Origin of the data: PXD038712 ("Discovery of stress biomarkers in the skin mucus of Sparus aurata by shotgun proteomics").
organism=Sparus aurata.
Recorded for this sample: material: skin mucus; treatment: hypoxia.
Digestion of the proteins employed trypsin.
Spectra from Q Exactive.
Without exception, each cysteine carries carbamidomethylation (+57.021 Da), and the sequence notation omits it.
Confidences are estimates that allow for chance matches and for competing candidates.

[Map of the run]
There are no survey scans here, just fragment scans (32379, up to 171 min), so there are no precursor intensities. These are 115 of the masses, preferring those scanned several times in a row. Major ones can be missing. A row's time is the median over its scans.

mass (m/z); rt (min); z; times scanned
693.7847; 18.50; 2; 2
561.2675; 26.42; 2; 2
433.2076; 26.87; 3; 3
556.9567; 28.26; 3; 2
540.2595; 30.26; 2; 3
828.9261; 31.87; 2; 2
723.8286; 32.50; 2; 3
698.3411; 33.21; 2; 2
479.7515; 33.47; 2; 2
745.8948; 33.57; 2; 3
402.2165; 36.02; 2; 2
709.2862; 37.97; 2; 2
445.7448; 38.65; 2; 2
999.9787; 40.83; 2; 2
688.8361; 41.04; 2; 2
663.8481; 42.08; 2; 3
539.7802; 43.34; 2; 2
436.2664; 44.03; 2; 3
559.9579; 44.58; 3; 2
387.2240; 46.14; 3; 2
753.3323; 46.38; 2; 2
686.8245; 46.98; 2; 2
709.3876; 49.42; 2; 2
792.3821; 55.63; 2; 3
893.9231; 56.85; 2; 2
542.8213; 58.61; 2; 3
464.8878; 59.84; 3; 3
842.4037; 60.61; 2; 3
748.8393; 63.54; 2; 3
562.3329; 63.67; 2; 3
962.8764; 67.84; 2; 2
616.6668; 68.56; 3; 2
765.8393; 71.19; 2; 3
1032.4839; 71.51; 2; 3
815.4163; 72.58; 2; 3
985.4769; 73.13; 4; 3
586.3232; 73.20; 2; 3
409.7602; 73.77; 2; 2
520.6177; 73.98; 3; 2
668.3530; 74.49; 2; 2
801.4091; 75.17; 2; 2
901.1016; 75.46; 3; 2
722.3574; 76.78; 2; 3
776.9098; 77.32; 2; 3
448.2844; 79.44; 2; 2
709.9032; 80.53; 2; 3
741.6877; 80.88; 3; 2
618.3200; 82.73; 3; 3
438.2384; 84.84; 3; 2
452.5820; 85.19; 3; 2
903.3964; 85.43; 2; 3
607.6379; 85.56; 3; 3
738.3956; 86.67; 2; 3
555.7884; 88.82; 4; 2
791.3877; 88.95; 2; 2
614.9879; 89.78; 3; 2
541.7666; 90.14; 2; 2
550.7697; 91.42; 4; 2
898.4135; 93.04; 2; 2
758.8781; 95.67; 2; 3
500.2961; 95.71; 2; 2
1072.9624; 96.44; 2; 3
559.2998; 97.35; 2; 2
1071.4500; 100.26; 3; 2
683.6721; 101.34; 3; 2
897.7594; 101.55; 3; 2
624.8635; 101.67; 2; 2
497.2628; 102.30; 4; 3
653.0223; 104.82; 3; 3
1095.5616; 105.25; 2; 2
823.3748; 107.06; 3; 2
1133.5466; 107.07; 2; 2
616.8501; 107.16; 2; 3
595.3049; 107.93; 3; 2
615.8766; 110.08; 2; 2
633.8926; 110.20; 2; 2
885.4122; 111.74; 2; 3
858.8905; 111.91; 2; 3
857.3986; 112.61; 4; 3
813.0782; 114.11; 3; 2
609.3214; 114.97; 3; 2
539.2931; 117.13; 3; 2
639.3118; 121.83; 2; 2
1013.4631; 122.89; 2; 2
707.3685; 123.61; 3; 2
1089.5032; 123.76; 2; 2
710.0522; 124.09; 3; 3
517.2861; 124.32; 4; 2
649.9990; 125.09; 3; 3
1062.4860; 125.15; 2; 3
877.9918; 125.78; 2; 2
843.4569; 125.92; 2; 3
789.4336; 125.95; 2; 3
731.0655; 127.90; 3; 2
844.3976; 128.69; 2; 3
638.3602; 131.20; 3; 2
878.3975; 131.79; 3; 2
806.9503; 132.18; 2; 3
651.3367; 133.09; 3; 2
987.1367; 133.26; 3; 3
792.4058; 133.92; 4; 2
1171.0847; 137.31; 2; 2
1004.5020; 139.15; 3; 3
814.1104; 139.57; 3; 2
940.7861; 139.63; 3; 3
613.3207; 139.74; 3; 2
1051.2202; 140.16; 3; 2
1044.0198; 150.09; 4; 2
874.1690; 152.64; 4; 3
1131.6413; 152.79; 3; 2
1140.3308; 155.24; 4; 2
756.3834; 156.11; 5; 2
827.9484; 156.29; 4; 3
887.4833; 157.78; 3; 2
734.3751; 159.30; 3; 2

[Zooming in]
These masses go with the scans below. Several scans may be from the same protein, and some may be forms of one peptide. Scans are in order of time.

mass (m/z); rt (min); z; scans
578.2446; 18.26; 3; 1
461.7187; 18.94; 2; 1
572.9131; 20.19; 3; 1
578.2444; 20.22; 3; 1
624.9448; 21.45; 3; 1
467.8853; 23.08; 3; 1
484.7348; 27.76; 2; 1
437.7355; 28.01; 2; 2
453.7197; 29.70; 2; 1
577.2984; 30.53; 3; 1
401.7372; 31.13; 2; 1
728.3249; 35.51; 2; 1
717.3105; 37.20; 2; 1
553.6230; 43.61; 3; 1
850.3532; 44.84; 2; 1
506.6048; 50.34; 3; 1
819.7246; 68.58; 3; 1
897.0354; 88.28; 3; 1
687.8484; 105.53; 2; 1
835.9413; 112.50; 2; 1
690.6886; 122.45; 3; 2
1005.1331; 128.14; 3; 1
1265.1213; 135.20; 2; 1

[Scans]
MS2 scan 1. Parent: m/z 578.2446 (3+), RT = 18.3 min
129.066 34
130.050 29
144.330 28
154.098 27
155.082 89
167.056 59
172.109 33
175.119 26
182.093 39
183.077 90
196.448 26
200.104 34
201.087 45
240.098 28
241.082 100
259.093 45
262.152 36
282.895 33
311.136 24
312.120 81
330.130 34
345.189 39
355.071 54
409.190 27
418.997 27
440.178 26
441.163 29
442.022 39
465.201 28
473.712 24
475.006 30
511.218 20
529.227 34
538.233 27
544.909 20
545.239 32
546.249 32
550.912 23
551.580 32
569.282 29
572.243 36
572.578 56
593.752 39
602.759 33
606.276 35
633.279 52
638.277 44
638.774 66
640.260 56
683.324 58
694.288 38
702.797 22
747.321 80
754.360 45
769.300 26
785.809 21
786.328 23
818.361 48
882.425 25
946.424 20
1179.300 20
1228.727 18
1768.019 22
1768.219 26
Candidate: QAEEAEEQANSHM[Oxidation]SR - 0.99
From: Myosin heavy chain, fast skeletal muscle-like (LOC115575697, A0A671WZI1)
Annotated peaks: {"a2": 172.109, "y1": 175.119, "b2-H2O": 182.093, "b2-NH3": 183.077, "b2": 200.104, "internal AE": 201.087, "internal EE-H2O": 241.082, "internal EE": 259.093, "y2": 262.152, "b3-H2O": 311.136, "b3-NH3": 312.120, "internal AEE": 330.130, "y3-CH4SO": 345.189, "y3": 409.190, "b4-H2O": 440.178, "b4-NH3": 441.163, "y8-NH3++": 465.201, "y8++": 473.712, "b5-H2O": 511.218, "b5": 529.227, "y9++": 538.233, "y4": 546.249, "y5-CH4SO": 569.282, "precursor-H2O+++": 572.243, "precursor-NH3+++": 572.578, "y10-H2O++": 593.752, "y10++": 602.759, "y11-CH4SO++": 606.276, "y5": 633.279, "y11++": 638.277, "y11++ isotope": 638.774, "b6-H2O": 640.260, "y6-CH4SO": 683.324, "y12-NH3++": 694.288, "y12++": 702.797, "y6": 747.321, "y7-CH4SO": 754.360, "b7-H2O": 769.300, "y7": 818.361, "y8-CH4SO": 882.425, "y8": 946.424}

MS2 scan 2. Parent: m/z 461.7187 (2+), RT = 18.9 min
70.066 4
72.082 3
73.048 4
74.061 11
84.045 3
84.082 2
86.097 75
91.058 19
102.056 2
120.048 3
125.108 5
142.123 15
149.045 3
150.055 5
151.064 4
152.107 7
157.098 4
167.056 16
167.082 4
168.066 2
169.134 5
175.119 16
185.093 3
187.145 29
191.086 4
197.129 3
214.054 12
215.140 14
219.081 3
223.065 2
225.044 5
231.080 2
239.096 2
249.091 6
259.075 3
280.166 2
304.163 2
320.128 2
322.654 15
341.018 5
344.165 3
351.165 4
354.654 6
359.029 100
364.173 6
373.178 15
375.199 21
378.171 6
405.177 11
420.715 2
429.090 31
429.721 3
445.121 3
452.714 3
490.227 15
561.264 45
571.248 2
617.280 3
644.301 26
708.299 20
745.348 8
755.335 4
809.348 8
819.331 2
Candidate: LTM[Oxidation]ADAER - 0.99
From: a variant or close relative of Galactose-specific lectin nattectin-like (LOC115585363, A0A671YZS4)
Annotated peaks: {"T immonium": 74.061, "E-H2O immonium": 84.045, "L/I immonium": 86.097, "E immonium": 102.056, "y1": 175.119, "a2": 187.145, "internal M[Oxidation]A-CO": 191.086, "b2-H2O": 197.129, "b2": 215.140, "internal M[Oxidation]A": 219.081, "internal TM[Oxidation]-H2O": 231.080, "internal TM[Oxidation]": 249.091, "y2": 304.163, "internal TM[Oxidation]A": 320.128, "y6-CH4SO++": 322.654, "b3-H2O": 344.165, "y6++": 354.654, "y7-CH4SO++": 373.178, "y3": 375.199, "y7++": 405.177, "precursor-CH4SO++": 429.721, "precursor-H2O++": 452.714, "y4": 490.227, "y5": 561.264, "y6-CH4SO": 644.301, "y6": 708.299, "y7-CH4SO": 745.348, "y7": 809.348}

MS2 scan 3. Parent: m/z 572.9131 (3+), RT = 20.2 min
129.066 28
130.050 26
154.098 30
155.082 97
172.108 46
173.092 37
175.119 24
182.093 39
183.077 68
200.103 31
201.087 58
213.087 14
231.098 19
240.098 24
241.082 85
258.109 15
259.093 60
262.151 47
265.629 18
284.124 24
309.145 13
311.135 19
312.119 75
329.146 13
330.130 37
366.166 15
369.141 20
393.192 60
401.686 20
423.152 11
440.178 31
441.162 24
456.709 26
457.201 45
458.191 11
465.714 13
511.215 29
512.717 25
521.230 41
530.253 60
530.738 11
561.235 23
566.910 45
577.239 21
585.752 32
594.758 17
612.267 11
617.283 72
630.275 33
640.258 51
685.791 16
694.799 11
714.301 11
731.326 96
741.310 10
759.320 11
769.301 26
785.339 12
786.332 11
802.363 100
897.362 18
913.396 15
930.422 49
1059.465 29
Compared with scan 1, this peptide measures about 15.99 Da lighter. Shared peaks include that scan's b2, y1 and y2. Moved by the same mass: that scan's y3 to 393.192, y4 to 530.253, y5 to 617.283, y6 to 731.326, y7 to 802.363.
Candidate: QAEEAEEQANSHMSR - 0.99
From: Myosin heavy chain, fast skeletal muscle-like (LOC115575697, A0A671WZI1)
Annotated peaks: {"a2": 172.108, "internal AE-CO": 173.092, "y1": 175.119, "b2-H2O": 182.093, "b2-NH3": 183.077, "b2": 200.103, "internal AE": 201.087, "internal EE-CO": 231.098, "internal EQ-H2O": 240.098, "internal EE-H2O": 241.082, "internal EQ": 258.109, "internal EE": 259.093, "y2": 262.151, "y4++": 265.629, "y5++": 309.145, "b3-H2O": 311.135, "b3-NH3": 312.119, "b3": 329.146, "internal AEE": 330.130, "y6++": 366.166, "y3": 393.192, "y7++": 401.686, "b4-H2O": 440.178, "b4-NH3": 441.162, "y8-H2O++": 456.709, "y8-NH3++": 457.201, "b4": 458.191, "y8++": 465.714, "b5-H2O": 511.215, "y9-H2O++": 521.230, "y4": 530.253, "precursor-H2O+++": 566.910, "y10-H2O++": 585.752, "y10++": 594.758, "y5": 617.283, "y11++": 630.275, "b6-H2O": 640.258, "y12-H2O++": 685.791, "y12++": 694.799, "y6-NH3": 714.301, "y6": 731.326, "y13++": 759.320, "b7-H2O": 769.301, "y7-NH3": 785.339, "y7": 802.363, "b8-H2O": 897.362, "y8-NH3": 913.396, "y8": 930.422, "y9": 1059.465}

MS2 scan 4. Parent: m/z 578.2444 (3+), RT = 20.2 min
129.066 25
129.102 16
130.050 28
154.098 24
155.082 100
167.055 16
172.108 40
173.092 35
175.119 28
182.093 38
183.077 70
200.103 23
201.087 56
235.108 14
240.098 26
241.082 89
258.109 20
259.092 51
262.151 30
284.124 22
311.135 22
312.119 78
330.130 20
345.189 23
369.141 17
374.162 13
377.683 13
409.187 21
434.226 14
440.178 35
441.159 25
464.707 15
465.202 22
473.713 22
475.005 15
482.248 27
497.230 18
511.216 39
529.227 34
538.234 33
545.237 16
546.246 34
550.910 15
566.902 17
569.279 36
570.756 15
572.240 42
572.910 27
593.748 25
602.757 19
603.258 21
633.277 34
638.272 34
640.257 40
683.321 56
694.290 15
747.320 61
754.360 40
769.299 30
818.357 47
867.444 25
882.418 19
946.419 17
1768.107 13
Same precursor as scan 1, but 2 min later. Shared peaks include scan 1's y5, y6, y7, y8, y8++, y9++, y10++ and y11++.
Candidate: QAEEAEEQANSHM[Oxidation]SR - 0.99
From: Myosin heavy chain, fast skeletal muscle-like (LOC115575697, A0A671WZI1)
Annotated peaks: {"a2": 172.108, "internal AE-CO": 173.092, "y1": 175.119, "b2-H2O": 182.093, "b2-NH3": 183.077, "b2": 200.103, "internal AE": 201.087, "internal EQ-H2O": 240.098, "internal EE-H2O": 241.082, "internal EQ": 258.109, "internal EE": 259.092, "y2": 262.151, "b3-H2O": 311.135, "b3-NH3": 312.119, "internal AEE": 330.130, "y3-CH4SO": 345.189, "y6++": 374.162, "y3": 409.187, "b4-H2O": 440.178, "b4-NH3": 441.159, "y8-H2O++": 464.707, "y8-NH3++": 465.202, "y8++": 473.713, "y4-CH4SO": 482.248, "b5-H2O": 511.216, "b5": 529.227, "y9++": 538.234, "y4": 546.246, "y5-CH4SO": 569.279, "y10-CH4SO++": 570.756, "precursor-H2O+++": 572.240, "y10-H2O++": 593.748, "y10++": 602.757, "y10++ isotope": 603.258, "y5": 633.277, "y11++": 638.272, "b6-H2O": 640.257, "y6-CH4SO": 683.321, "y6": 747.320, "y7-CH4SO": 754.360, "b7-H2O": 769.299, "y7": 818.357, "y8-CH4SO": 882.418, "y8": 946.419}

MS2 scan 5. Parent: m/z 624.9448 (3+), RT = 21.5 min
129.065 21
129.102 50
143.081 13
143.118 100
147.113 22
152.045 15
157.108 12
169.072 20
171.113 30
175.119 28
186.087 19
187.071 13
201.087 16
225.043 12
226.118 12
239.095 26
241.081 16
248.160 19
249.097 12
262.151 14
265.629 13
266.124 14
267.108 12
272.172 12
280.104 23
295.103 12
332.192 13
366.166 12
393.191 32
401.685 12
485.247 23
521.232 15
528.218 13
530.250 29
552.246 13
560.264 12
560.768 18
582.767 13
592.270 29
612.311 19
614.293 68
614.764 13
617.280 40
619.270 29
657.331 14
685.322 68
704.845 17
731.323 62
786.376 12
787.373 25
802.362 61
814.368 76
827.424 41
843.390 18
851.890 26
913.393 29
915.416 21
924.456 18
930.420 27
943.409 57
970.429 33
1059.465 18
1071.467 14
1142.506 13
Against scan 3, this peptide measures about 156.10 Da heavier. The peaks in common include scan 3's y4++, y5, y6, y6++, y7, y7++, y8 and y9. Moved by the same mass: scan 3's b3 to 485.247 (b4 here), b4 to 614.293 (b5 here).
Candidate: RQAEEAEEQANSHMSR - 0.99
From: Myosin heavy chain, fast skeletal muscle-like (LOC115575697, A0A671WZI1)
Annotated peaks: {"y1-H2O": 157.108, "y1": 175.119, "internal AN": 186.087, "internal AE": 201.087, "y2": 262.151, "y4++": 265.629, "y6++": 366.166, "y3": 393.191, "y7++": 401.685, "b4": 485.247, "y9-H2O++": 521.232, "y4": 530.250, "b5": 614.293, "y5": 617.280, "precursor-NH3+++": 619.270, "a6": 657.331, "b6": 685.322, "y6": 731.323, "a7": 786.376, "y7": 802.362, "b7": 814.368, "y8-NH3": 913.393, "a8": 915.416, "y8": 930.420, "b8": 943.409, "y9": 1059.465, "b9": 1071.467, "b10": 1142.506}

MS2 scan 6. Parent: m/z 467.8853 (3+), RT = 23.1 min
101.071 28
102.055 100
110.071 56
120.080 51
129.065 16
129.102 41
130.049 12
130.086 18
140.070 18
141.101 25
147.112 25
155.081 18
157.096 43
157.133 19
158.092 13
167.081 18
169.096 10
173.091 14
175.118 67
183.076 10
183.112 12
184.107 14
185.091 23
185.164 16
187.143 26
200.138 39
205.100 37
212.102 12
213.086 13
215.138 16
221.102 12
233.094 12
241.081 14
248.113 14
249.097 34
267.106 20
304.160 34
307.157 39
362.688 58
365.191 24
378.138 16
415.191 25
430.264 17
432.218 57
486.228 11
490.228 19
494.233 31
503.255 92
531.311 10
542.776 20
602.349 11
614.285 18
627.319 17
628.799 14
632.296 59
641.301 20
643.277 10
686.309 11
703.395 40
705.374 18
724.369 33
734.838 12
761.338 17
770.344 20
Candidate: VQHEFEEAQER - 0.99
From: Myosin heavy chain, fast skeletal muscle-like (LOC115575697, A0A671WZI1)
Annotated peaks: {"Q immonium": 101.071, "E immonium": 102.055, "H immonium": 110.071, "F immonium": 120.080, "y1-NH3": 158.092, "y1": 175.118, "a2": 200.138, "y2": 304.160, "b3": 365.191, "y3-NH3": 415.191, "y3": 432.218, "y4-NH3": 486.228, "b4": 494.233, "y4": 503.255, "y5-H2O": 614.285, "y5": 632.296, "b5": 641.301, "y10-NH3++": 643.277, "y6": 761.338, "b6": 770.344}

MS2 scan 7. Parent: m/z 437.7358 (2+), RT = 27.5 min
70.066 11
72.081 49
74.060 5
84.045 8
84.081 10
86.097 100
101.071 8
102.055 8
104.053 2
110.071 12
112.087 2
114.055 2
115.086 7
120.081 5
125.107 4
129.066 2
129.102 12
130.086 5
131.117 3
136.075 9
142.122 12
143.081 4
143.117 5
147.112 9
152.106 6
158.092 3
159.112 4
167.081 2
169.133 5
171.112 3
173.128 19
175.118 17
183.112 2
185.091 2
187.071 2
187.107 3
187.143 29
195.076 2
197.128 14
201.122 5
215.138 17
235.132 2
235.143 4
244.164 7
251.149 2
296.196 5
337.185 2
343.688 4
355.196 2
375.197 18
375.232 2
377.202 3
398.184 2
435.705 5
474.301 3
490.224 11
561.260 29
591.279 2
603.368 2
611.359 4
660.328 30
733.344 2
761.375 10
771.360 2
Candidate: LTVADAER - 0.99
From: Galactose-specific lectin nattectin-like (LOC115585363, A0A671YZS4)
Annotated peaks: {"V immonium": 72.081, "T immonium": 74.060, "E-H2O immonium": 84.045, "L/I immonium": 86.097, "E immonium": 102.055, "R-NH3 immonium": 112.087, "internal VA-CO": 143.117, "y1-NH3": 158.092, "internal VA": 171.112, "internal TV-CO": 173.128, "y1": 175.118, "internal TV-H2O": 183.112, "internal AD": 187.071, "a2": 187.143, "b2-H2O": 197.128, "internal TV": 201.122, "b2": 215.138, "b3-H2O": 296.196, "y3": 375.197, "y4": 490.224, "y5": 561.260, "y6": 660.328, "y7": 761.375}

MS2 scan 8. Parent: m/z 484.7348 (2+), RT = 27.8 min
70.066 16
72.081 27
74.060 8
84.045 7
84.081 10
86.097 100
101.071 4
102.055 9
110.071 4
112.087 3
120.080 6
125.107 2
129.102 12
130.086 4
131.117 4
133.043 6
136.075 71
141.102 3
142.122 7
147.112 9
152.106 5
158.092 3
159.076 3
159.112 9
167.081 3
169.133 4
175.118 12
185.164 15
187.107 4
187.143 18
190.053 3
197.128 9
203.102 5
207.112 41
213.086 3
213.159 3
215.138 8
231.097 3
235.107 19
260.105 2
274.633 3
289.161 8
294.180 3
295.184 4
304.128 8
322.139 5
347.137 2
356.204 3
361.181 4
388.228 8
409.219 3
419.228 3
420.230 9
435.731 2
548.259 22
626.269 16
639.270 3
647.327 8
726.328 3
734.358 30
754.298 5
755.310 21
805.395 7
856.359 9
Candidate: YASVCVGGR - 0.99
From: Galactose-specific lectin nattectin-like (LOC115585363, A0A671YZS4)
Annotated peaks: {"V immonium": 72.081, "R-NH3 immonium": 112.087, "C(cam) immonium": 133.043, "Y immonium": 136.075, "y1-NH3": 158.092, "internal AS": 159.076, "internal SV-CO": 159.112, "y1": 175.118, "internal SV": 187.107, "a2": 207.112, "b2": 235.107, "internal VC": 260.105, "y5++": 274.633, "y3": 289.161, "b3-H2O": 304.128, "b3": 322.139, "internal SVC": 347.137, "y4": 388.228, "y5": 548.259, "y6": 647.327, "y7": 734.358, "y8": 805.395}

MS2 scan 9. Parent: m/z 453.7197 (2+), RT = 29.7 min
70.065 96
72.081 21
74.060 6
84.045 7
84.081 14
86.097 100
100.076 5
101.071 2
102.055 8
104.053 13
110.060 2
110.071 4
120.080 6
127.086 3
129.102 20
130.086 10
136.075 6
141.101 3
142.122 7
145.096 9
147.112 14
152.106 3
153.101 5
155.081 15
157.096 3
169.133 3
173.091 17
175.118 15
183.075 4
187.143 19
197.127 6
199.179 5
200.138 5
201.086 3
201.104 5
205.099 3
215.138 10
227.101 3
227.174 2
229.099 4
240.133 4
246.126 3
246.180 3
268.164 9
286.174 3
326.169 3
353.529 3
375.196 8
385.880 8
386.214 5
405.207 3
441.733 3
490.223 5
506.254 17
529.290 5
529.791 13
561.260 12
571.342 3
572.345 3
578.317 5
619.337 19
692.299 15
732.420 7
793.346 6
Against scan 2, this peptide measures about 16.00 Da lighter. Recurring here: that scan's b2, y1, y3, y4 and y5. Moved by the same mass: scan 2's y6 to 692.299, y7 to 793.346.
Candidate: LTMADAER - 0.99
From: a variant or close relative of Galactose-specific lectin nattectin-like (LOC115585363, A0A671YZS4)
Annotated peaks: {"T immonium": 74.060, "E-H2O immonium": 84.045, "L/I immonium": 86.097, "E immonium": 102.055, "M immonium": 104.053, "y1": 175.118, "a2": 187.143, "b2-H2O": 197.127, "b2": 215.138, "y3": 375.196, "y4": 490.223, "y5": 561.260, "y6": 692.299, "y7": 793.346}

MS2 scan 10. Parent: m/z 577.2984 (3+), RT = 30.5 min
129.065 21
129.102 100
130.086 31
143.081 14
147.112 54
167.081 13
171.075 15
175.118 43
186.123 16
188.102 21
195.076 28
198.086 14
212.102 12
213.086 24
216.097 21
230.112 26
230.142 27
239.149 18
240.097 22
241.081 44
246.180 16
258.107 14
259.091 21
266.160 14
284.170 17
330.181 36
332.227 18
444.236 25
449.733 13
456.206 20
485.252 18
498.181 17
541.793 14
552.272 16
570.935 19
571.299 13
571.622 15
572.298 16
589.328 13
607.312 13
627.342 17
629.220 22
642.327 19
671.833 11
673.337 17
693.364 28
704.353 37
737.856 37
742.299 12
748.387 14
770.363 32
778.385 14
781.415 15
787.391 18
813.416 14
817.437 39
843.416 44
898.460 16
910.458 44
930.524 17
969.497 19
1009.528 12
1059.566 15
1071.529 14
Candidate: VRELESEVEAEQRR - 0.99
From: Myosin heavy chain, fast skeletal muscle-like (LOC115575697, A0A671WZI1)
Annotated peaks: {"y1": 175.118, "y3++": 230.142, "b2-NH3": 239.149, "y5++": 330.181, "y7++": 444.236, "y9++": 552.272, "precursor-NH3+++": 571.622, "b5": 627.342, "y5-NH3": 642.327, "y11++": 673.337, "y12++": 737.856, "b13++": 778.385, "b7": 843.416, "b9": 1071.529}

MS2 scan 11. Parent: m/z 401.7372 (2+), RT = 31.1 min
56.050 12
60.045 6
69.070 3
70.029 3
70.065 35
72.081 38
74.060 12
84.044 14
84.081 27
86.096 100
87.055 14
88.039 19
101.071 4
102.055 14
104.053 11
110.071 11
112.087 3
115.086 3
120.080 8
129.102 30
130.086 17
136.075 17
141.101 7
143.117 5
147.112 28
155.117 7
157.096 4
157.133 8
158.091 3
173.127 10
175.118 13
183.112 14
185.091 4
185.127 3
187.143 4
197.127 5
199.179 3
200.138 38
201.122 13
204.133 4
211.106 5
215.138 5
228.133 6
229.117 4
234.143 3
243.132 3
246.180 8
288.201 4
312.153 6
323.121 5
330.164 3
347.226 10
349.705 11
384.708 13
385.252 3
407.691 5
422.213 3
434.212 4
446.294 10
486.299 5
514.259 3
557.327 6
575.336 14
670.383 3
Candidate: NLEVTVK - 0.99
From: Myosin heavy chain, fast skeletal muscle-like (LOC115575697, A0A671WZI1)
Annotated peaks: {"V immonium": 72.081, "T immonium": 74.060, "E-H2O immonium": 84.044, "K-NH3 immonium": 84.081, "L/I immonium": 86.096, "a1": 87.055, "E immonium": 102.055, "y1-H2O": 129.102, "y1-NH3": 130.086, "y1": 147.112, "internal VT-CO": 173.127, "internal VT-H2O": 183.112, "a2": 200.138, "internal VT": 201.122, "b2-NH3": 211.106, "y4-NH3++": 215.138, "b2": 228.133, "internal EV": 229.117, "internal LE": 243.132, "y2": 246.180, "internal EVT-H2O": 312.153, "internal EVT": 330.164, "y3": 347.226, "y4": 446.294, "y5-H2O": 557.327, "y5": 575.336}

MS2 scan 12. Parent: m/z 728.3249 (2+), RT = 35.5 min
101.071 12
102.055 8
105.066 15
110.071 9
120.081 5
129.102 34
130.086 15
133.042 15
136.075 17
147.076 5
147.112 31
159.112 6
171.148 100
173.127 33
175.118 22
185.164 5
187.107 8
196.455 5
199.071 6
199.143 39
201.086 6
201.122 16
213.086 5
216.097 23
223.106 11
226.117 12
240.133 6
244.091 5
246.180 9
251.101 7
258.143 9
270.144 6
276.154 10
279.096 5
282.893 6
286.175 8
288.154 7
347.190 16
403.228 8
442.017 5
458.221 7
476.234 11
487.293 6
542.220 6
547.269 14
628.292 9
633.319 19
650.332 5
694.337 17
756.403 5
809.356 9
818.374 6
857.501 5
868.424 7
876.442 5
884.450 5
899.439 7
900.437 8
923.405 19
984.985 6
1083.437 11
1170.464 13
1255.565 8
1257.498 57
Candidate: VVSSCNDFAEAEK - 0.99
From: IQ motif containing GTPase activating protein 2 (IQGAP2, A0A671TM12)
Annotated peaks: {"E immonium": 102.055, "F immonium": 120.081, "y1-H2O": 129.102, "y1-NH3": 130.086, "C(cam) immonium": 133.042, "y1": 147.112, "internal VS-CO": 159.112, "a2": 171.148, "internal VS": 187.107, "b2": 199.143, "internal AE": 201.086, "y2-H2O": 258.143, "y2": 276.154, "b3": 286.175, "y3": 347.190, "y4-H2O": 458.221, "y4": 476.234, "y9++": 542.220, "y5": 547.269, "y6": 694.337, "y7": 809.356, "y8": 923.405, "y9": 1083.437, "y10": 1170.464, "y11": 1257.498}

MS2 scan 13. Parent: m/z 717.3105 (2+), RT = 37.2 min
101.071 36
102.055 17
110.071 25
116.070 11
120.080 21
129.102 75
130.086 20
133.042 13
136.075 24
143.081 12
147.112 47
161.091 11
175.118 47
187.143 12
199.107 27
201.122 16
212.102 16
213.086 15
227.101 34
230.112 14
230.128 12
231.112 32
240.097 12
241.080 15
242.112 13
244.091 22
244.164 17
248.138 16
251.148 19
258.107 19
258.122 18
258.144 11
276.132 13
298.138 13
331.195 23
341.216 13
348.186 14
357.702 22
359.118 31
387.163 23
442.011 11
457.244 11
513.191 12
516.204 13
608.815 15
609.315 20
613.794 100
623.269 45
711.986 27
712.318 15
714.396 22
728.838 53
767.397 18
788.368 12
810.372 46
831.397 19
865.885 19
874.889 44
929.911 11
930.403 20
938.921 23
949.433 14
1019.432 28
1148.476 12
Candidate: TSPEADDWSNPSK - 0.90
From: Protein-serine/threonine kinase (PDK3, A0A671X721)
Annotated peaks: {"E immonium": 102.055, "y1-H2O": 129.102, "y1-NH3": 130.086, "y1": 147.112, "a2": 161.091, "a3": 258.144, "y3": 331.195, "y11++": 623.269, "y9": 1019.432, "y10": 1148.476}

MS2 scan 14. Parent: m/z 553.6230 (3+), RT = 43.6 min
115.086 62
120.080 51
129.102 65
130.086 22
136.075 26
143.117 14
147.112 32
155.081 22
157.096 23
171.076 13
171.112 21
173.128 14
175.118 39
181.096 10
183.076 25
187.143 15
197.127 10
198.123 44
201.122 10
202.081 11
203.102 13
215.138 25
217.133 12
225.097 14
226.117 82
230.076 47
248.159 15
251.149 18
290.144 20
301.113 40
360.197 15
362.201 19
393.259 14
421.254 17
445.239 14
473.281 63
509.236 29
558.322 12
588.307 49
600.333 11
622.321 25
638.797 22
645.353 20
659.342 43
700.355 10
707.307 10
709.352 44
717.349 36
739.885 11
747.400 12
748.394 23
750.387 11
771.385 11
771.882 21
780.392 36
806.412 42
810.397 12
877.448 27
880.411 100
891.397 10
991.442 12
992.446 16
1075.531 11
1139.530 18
Candidate: VGLLHSQNTSLM[Oxidation]NTK - 0.99
From: Myosin heavy chain, fast skeletal muscle-like (LOC115575697, A0A671WZI1)
Annotated peaks: {"a2": 129.102, "y1-NH3": 130.086, "y1": 147.112, "b2": 157.096, "y2": 248.159, "y3": 362.201, "internal GLLH": 421.254, "y4-CH4SO": 445.239, "y4": 509.236, "y5-CH4SO": 558.322, "y5": 622.321, "y11++": 638.797, "y6-CH4SO": 645.353, "y6": 709.352, "y14-CH4SO++": 748.394, "y14-H2O++": 771.385, "y14-NH3++": 771.882, "y14++": 780.392, "y7": 810.397, "y10-CH4SO": 1075.531, "y10": 1139.530}

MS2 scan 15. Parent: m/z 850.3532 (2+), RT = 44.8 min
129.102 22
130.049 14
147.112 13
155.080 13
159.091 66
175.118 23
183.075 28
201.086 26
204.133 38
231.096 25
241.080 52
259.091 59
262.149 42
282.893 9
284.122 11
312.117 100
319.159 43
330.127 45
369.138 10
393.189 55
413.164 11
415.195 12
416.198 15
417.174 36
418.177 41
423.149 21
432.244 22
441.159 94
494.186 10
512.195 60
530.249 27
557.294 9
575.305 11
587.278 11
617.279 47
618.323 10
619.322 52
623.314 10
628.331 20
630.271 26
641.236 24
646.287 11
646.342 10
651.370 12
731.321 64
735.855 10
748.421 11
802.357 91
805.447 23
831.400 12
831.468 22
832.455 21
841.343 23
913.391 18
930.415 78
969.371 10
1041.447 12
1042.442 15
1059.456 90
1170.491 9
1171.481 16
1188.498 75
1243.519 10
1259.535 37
Compared with scan 3, the neutral mass is about 17.03 Da lighter. Recurring here: scan 3's y3, y4, y5, y6, y7, y8, y9 and y11++. Shifted by that mass: scan 3's b2 to 183.075, b3 to 312.117, b4 to 441.159.
Candidate: [Gln->pyro-Glu]-QAEEAEEQANSHMSR - 0.99
From: Myosin heavy chain, fast skeletal muscle-like (LOC115575697, A0A671WZI1)
Annotated peaks: {"a2": 155.080, "y1": 175.118, "b2": 183.075, "internal AE": 201.086, "internal EE-CO": 231.096, "internal EE-H2O": 241.080, "internal EE": 259.091, "y2": 262.149, "a3": 284.122, "b3": 312.117, "internal AEE": 330.127, "y3": 393.189, "a4": 413.164, "b4-H2O": 423.149, "b4": 441.159, "b5-H2O": 494.186, "b5": 512.195, "y4": 530.249, "y5": 617.279, "y11++": 630.271, "b6": 641.236, "y6": 731.321, "y7": 802.357, "precursor-H2O++": 841.343, "y8-NH3": 913.391, "y8": 930.415, "b9": 969.371, "y9-H2O": 1041.447, "y9-H2O isotope": 1042.442, "y9": 1059.456, "y10-H2O": 1170.491, "y10-NH3": 1171.481, "y10": 1188.498, "y11": 1259.535}

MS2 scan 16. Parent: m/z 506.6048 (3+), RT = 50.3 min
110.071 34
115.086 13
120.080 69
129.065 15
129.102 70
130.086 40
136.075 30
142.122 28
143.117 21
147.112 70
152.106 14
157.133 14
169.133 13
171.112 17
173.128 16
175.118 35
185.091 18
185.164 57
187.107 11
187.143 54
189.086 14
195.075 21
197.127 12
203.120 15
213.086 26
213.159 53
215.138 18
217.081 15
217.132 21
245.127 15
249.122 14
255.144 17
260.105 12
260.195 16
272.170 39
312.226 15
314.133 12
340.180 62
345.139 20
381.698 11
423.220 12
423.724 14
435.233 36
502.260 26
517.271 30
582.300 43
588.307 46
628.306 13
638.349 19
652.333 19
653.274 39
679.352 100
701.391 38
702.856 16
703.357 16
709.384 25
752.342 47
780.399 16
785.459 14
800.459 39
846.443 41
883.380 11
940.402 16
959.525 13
Candidate: LTSEQIHAGYSALK - 0.99
From: Poly [ADP-ribose] polymerase (PARP2, A0A671WGA3)
Annotated peaks: {"H immonium": 110.071, "y1-H2O": 129.102, "y1-NH3": 130.086, "Y immonium": 136.075, "y1": 147.112, "a2": 187.143, "b2-H2O": 197.127, "b2": 215.138, "y2": 260.195, "internal SEQ": 345.139, "y8++": 423.724, "y6": 638.349, "y12++": 652.333, "y13++": 702.856, "y13++ isotope": 703.357, "y7": 709.384, "y8": 846.443, "y9": 959.525}

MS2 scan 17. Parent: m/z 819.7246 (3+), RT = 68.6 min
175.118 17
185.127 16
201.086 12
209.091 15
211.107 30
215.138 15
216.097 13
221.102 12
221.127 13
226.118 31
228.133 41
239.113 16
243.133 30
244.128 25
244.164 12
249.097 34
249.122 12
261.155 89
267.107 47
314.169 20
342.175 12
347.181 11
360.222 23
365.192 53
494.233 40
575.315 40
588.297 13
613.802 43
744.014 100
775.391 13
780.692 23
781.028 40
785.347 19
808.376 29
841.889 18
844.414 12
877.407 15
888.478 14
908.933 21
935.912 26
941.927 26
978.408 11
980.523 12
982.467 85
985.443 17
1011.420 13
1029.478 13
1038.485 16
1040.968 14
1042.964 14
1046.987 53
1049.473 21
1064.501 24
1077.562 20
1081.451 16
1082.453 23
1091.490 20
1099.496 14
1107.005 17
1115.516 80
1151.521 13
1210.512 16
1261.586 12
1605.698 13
Candidate: VQHEFEEAQERADIAESQVNK - 0.99
From: Myosin heavy chain, fast skeletal muscle-like (LOC115575697, A0A671WZI1)
Annotated peaks: {"internal IA": 185.127, "internal EA": 201.086, "b2-NH3": 211.107, "internal SQ": 216.097, "b2": 228.133, "internal HE-CO": 239.113, "y2-NH3": 244.128, "internal HE-H2O": 249.097, "y2": 261.155, "internal HE": 267.107, "internal IAE": 314.169, "internal QVN": 342.175, "b3-H2O": 347.181, "y3": 360.222, "b3": 365.192, "b4": 494.233, "y5": 575.315, "y19+++": 744.014, "y7": 775.391, "b13++": 785.347, "b14++": 841.889, "y15++": 844.414, "b15++": 877.407, "y8": 888.478, "y16++": 908.933, "b16++": 941.927, "y17++": 982.467, "b17++": 985.443, "b18-NH3++": 1040.968, "y18++": 1046.987, "b18++": 1049.473, "b9-NH3": 1081.451, "y19-NH3++": 1107.005, "y19++": 1115.516}

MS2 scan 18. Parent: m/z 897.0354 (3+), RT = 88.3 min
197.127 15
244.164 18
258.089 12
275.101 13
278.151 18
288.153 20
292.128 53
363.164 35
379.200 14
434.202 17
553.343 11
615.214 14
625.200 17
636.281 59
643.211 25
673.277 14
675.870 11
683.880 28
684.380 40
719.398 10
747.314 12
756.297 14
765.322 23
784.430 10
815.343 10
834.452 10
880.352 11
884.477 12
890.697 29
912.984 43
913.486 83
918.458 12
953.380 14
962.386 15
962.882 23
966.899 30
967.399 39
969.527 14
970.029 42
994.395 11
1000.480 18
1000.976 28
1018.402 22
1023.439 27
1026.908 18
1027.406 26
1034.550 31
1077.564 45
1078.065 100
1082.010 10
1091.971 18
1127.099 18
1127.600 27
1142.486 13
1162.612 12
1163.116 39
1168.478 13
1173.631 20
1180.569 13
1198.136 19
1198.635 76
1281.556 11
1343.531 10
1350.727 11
Candidate: EDCTHINFRGDYWNDEPCTMK selected as M+1 - 0.99
From: a variant or close relative of Galactose-specific lectin nattectin-like (LOC115585363, A0A671YZS4)
Annotated peaks: {"y2": 278.151, "y3": 379.200, "a5": 615.214, "b5-H2O": 625.200, "y5": 636.281, "b5": 643.211, "b11++": 673.277, "y6-H2O": 747.314, "b6": 756.297, "y6": 765.322, "y19+++": 815.343, "y7": 880.352, "precursor-H2O+++": 890.697, "b15-H2O++": 953.380, "b15++": 962.386, "b15++ isotope": 962.882, "y15++": 966.899, "y15++ isotope": 967.399, "y8": 994.395, "b16-NH3++": 1018.402, "y16++": 1023.439, "b16++": 1026.908, "b16++ isotope": 1027.406, "y17++": 1091.971, "y18++": 1142.486, "y10": 1343.531}

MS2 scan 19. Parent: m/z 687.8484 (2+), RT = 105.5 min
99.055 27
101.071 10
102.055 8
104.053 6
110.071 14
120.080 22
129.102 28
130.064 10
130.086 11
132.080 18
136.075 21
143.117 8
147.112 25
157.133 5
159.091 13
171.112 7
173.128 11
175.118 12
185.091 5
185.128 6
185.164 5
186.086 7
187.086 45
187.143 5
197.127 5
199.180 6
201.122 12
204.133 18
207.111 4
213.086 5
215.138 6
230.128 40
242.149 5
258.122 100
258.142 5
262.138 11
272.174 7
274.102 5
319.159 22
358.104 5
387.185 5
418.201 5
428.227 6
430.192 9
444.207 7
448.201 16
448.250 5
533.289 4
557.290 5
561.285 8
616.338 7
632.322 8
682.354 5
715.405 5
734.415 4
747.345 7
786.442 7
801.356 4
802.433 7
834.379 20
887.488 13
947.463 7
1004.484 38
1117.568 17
Candidate: AWIGLSDAIEDGK - 0.99
From: Galactose-specific lectin nattectin-like (LOC115585363, A0A671YZS4)
Annotated peaks: {"E immonium": 102.055, "y1-H2O": 129.102, "y1-NH3": 130.086, "internal IG-CO": 143.117, "y1": 147.112, "internal AI-CO": 157.133, "W immonium": 159.091, "internal IG": 171.112, "internal LS-CO": 173.128, "internal AI": 185.128, "internal LS": 201.122, "y2": 204.133, "a2": 230.128, "b2": 258.122, "internal GLS": 258.142, "internal SDA": 274.102, "y3": 319.159, "internal LSDA": 387.185, "b4": 428.227, "y4-H2O": 430.192, "y4": 448.201, "y5": 561.285, "y6": 632.322, "y7": 747.345, "y8": 834.379, "y9": 947.463, "y10": 1004.484, "y11": 1117.568}

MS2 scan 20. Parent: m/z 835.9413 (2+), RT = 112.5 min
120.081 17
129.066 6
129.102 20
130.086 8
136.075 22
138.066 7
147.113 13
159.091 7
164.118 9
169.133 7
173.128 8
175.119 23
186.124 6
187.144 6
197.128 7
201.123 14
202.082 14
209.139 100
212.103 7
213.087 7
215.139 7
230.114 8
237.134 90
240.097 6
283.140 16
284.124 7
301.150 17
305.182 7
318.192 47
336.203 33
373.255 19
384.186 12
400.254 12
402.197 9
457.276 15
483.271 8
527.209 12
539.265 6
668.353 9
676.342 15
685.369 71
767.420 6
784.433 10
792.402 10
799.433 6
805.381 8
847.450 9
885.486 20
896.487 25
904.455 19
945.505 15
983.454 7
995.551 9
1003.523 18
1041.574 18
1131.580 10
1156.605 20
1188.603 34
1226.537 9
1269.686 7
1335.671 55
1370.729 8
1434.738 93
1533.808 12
Candidate: NSVTLDGVTVPMGPGVK - 0.99
From: Poly [ADP-ribose] polymerase (PARP2, A0A671WGA3)
Annotated peaks: {"y1-H2O": 129.102, "y1-NH3": 130.086, "y1": 147.113, "b2": 202.082, "internal GPG": 212.103, "b3-H2O": 283.140, "b3-NH3": 284.124, "b3": 301.150, "b4-H2O": 384.186, "y4": 400.254, "b4": 402.197, "y5": 457.276, "internal PMGPGV": 539.265, "y7": 685.369, "y8": 784.433, "y9": 885.486, "y11": 1041.574, "y12": 1156.605, "y13": 1269.686, "y14": 1370.729}

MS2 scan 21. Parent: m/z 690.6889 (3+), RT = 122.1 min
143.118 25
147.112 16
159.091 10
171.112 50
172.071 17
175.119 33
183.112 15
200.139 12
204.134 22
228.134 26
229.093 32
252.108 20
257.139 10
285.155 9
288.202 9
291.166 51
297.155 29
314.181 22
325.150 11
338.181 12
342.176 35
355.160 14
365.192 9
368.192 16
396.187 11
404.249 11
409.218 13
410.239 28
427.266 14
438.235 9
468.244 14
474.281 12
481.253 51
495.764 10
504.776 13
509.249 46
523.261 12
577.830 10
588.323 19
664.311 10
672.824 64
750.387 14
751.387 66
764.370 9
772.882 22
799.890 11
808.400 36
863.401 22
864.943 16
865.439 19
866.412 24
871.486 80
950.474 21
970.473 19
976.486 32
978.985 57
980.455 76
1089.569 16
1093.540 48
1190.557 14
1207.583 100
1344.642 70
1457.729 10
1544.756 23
Candidate: LGGNLASIHNINDYNWIR - 0.99
From: Galactose-specific lectin nattectin-like (LOC115585363, A0A671YZS4)
Annotated peaks: {"a2": 143.118, "W immonium": 159.091, "b2": 171.112, "internal GN": 172.071, "y1": 175.119, "a3": 200.139, "b3": 228.134, "internal GGN": 229.093, "internal HN": 252.108, "internal GNL": 285.155, "y2": 288.202, "a4": 314.181, "b4-NH3": 325.150, "internal SIH": 338.181, "b4": 342.176, "internal IHN": 365.192, "internal ASIH": 409.218, "b5-NH3": 438.235, "y3": 474.281, "y4": 588.323, "y10-NH3++": 664.311, "y10++": 672.824, "y5": 751.387, "y12-NH3++": 764.370, "y12++": 772.882, "y13-NH3++": 799.890, "y13++": 808.400, "y14++": 864.943, "y14++ isotope": 865.439, "y6": 866.412, "y16++": 950.474, "y17-NH3++": 970.473, "y17++": 978.985, "y7": 980.455, "y8": 1093.540, "y9-NH3": 1190.557, "y9": 1207.583, "y10": 1344.642, "y11": 1457.729, "y12": 1544.756}

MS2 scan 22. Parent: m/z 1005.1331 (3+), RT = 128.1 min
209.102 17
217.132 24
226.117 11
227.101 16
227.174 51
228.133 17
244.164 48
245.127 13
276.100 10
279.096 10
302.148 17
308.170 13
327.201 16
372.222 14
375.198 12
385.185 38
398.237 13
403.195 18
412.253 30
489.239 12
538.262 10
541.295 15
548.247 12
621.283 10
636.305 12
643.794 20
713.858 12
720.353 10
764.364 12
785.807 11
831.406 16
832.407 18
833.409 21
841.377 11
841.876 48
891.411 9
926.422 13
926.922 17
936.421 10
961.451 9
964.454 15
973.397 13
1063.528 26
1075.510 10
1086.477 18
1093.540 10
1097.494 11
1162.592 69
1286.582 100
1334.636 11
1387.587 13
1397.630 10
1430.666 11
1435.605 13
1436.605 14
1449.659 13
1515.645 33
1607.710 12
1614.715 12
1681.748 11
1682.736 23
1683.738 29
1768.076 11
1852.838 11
Candidate: AHVYSEGNDIYDAMLNQTNLQFNNNK - 0.90
From: Poly [ADP-ribose] polymerase (PARP2, A0A671WGA3)
Annotated peaks: {"b2": 209.102, "b3": 308.170, "y3": 375.198, "y4": 489.239, "y9-NH3++": 538.262, "y5": 636.305, "y6": 764.364, "y16++": 964.454, "b9": 973.397, "y9-NH3": 1075.510, "b10": 1086.477, "y11": 1334.636, "b13": 1435.605, "b13 isotope": 1436.605}

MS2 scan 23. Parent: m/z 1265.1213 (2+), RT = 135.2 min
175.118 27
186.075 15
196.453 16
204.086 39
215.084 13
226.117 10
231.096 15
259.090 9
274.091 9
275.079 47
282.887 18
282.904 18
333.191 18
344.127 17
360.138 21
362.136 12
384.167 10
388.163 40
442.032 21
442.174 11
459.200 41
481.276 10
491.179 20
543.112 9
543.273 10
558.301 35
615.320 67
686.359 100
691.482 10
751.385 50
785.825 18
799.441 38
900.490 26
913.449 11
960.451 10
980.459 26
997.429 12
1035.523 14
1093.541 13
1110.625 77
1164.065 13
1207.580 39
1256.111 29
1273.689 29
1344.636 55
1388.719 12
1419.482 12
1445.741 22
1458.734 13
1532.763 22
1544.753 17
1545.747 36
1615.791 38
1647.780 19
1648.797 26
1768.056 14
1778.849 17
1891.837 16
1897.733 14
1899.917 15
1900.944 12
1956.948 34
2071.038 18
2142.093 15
Candidate: NCIALGGNLASIHNINDYNWIR selected as M+1 - 0.85
From: a variant or close relative of Galactose-specific lectin nattectin-like (LOC115585363, A0A671YZS4)
Annotated peaks: {"y1": 175.118, "b2": 275.079, "b3": 388.163, "b4-NH3": 442.174, "b4": 459.200, "y5": 751.385, "b9": 913.449, "y7": 980.459, "y18++": 1035.523, "y8": 1093.541, "y9": 1207.580, "precursor-NH3++": 1256.111, "y10": 1344.636, "y12": 1544.753, "y12 isotope": 1545.747, "y13": 1615.791, "y17": 1956.948}

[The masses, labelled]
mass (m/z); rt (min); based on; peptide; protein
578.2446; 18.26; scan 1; QAEEAEEQANSHM[Oxidation]SR; Myosin heavy chain, fast skeletal muscle-like (A0A671WZI1)
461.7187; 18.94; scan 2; LTM[Oxidation]ADAER; a variant or close relative of Galactose-specific lectin nattectin-like (A0A671YZS4)
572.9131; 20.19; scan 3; QAEEAEEQANSHMSR; Myosin heavy chain, fast skeletal muscle-like (A0A671WZI1)
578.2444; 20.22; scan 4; QAEEAEEQANSHM[Oxidation]SR; Myosin heavy chain, fast skeletal muscle-like (A0A671WZI1)
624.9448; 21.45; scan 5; RQAEEAEEQANSHMSR; Myosin heavy chain, fast skeletal muscle-like (A0A671WZI1)
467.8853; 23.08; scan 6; VQHEFEEAQER; Myosin heavy chain, fast skeletal muscle-like (A0A671WZI1)
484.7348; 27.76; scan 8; YASVCVGGR; Galactose-specific lectin nattectin-like (A0A671YZS4)
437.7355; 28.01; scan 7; LTVADAER; Galactose-specific lectin nattectin-like (A0A671YZS4)
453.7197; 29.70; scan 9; LTMADAER; a variant or close relative of Galactose-specific lectin nattectin-like (A0A671YZS4)
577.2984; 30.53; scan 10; VRELESEVEAEQRR; Myosin heavy chain, fast skeletal muscle-like (A0A671WZI1)
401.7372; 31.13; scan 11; NLEVTVK; Myosin heavy chain, fast skeletal muscle-like (A0A671WZI1)
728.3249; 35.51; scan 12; VVSSCNDFAEAEK; IQGAP2
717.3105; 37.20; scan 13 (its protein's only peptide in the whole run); TSPEADDWSNPSK; PDK3 (rests on one peptide)
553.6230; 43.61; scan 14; VGLLHSQNTSLM[Oxidation]NTK; Myosin heavy chain, fast skeletal muscle-like (A0A671WZI1)
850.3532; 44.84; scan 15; [Gln->pyro-Glu]-QAEEAEEQANSHMSR; Myosin heavy chain, fast skeletal muscle-like (A0A671WZI1)
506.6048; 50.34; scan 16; LTSEQIHAGYSALK; PARP2
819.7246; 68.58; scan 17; VQHEFEEAQERADIAESQVNK; Myosin heavy chain, fast skeletal muscle-like (A0A671WZI1)
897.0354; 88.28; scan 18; EDCTHINFRGDYWNDEPCTMK selected as M+1; a variant or close relative of Galactose-specific lectin nattectin-like (A0A671YZS4)
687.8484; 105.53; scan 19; AWIGLSDAIEDGK; Galactose-specific lectin nattectin-like (A0A671YZS4)
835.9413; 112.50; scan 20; NSVTLDGVTVPMGPGVK; PARP2
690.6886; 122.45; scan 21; LGGNLASIHNINDYNWIR; Galactose-specific lectin nattectin-like (A0A671YZS4)
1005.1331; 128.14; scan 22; AHVYSEGNDIYDAMLNQTNLQFNNNK; PARP2
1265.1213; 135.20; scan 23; NCIALGGNLASIHNINDYNWIR selected as M+1; a variant or close relative of Galactose-specific lectin nattectin-like (A0A671YZS4)

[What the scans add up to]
- Scans 1, 3, 4, 5, 6, 10, 11, 14, 15 and 17: 7 peptides of Myosin heavy chain, fast skeletal muscle-like (LOC115575697, A0A671WZI1). These scans cover residues 1719-1733, 1791-1797, 1825-1838, 1886-1901 and 1905-1925 of its 1941 residues.
- Scans 2, 7, 8, 9, 18, 19, 21 and 23: 7 peptides of Galactose-specific lectin nattectin-like (LOC115585363, A0A671YZS4) or of its close relatives.
- Scans 16, 20 and 22: 3 peptides of Poly [ADP-ribose] polymerase (PARP2, A0A671WGA3). These scans cover residues 174-199, 336-349 and 593-609 of its 649 residues.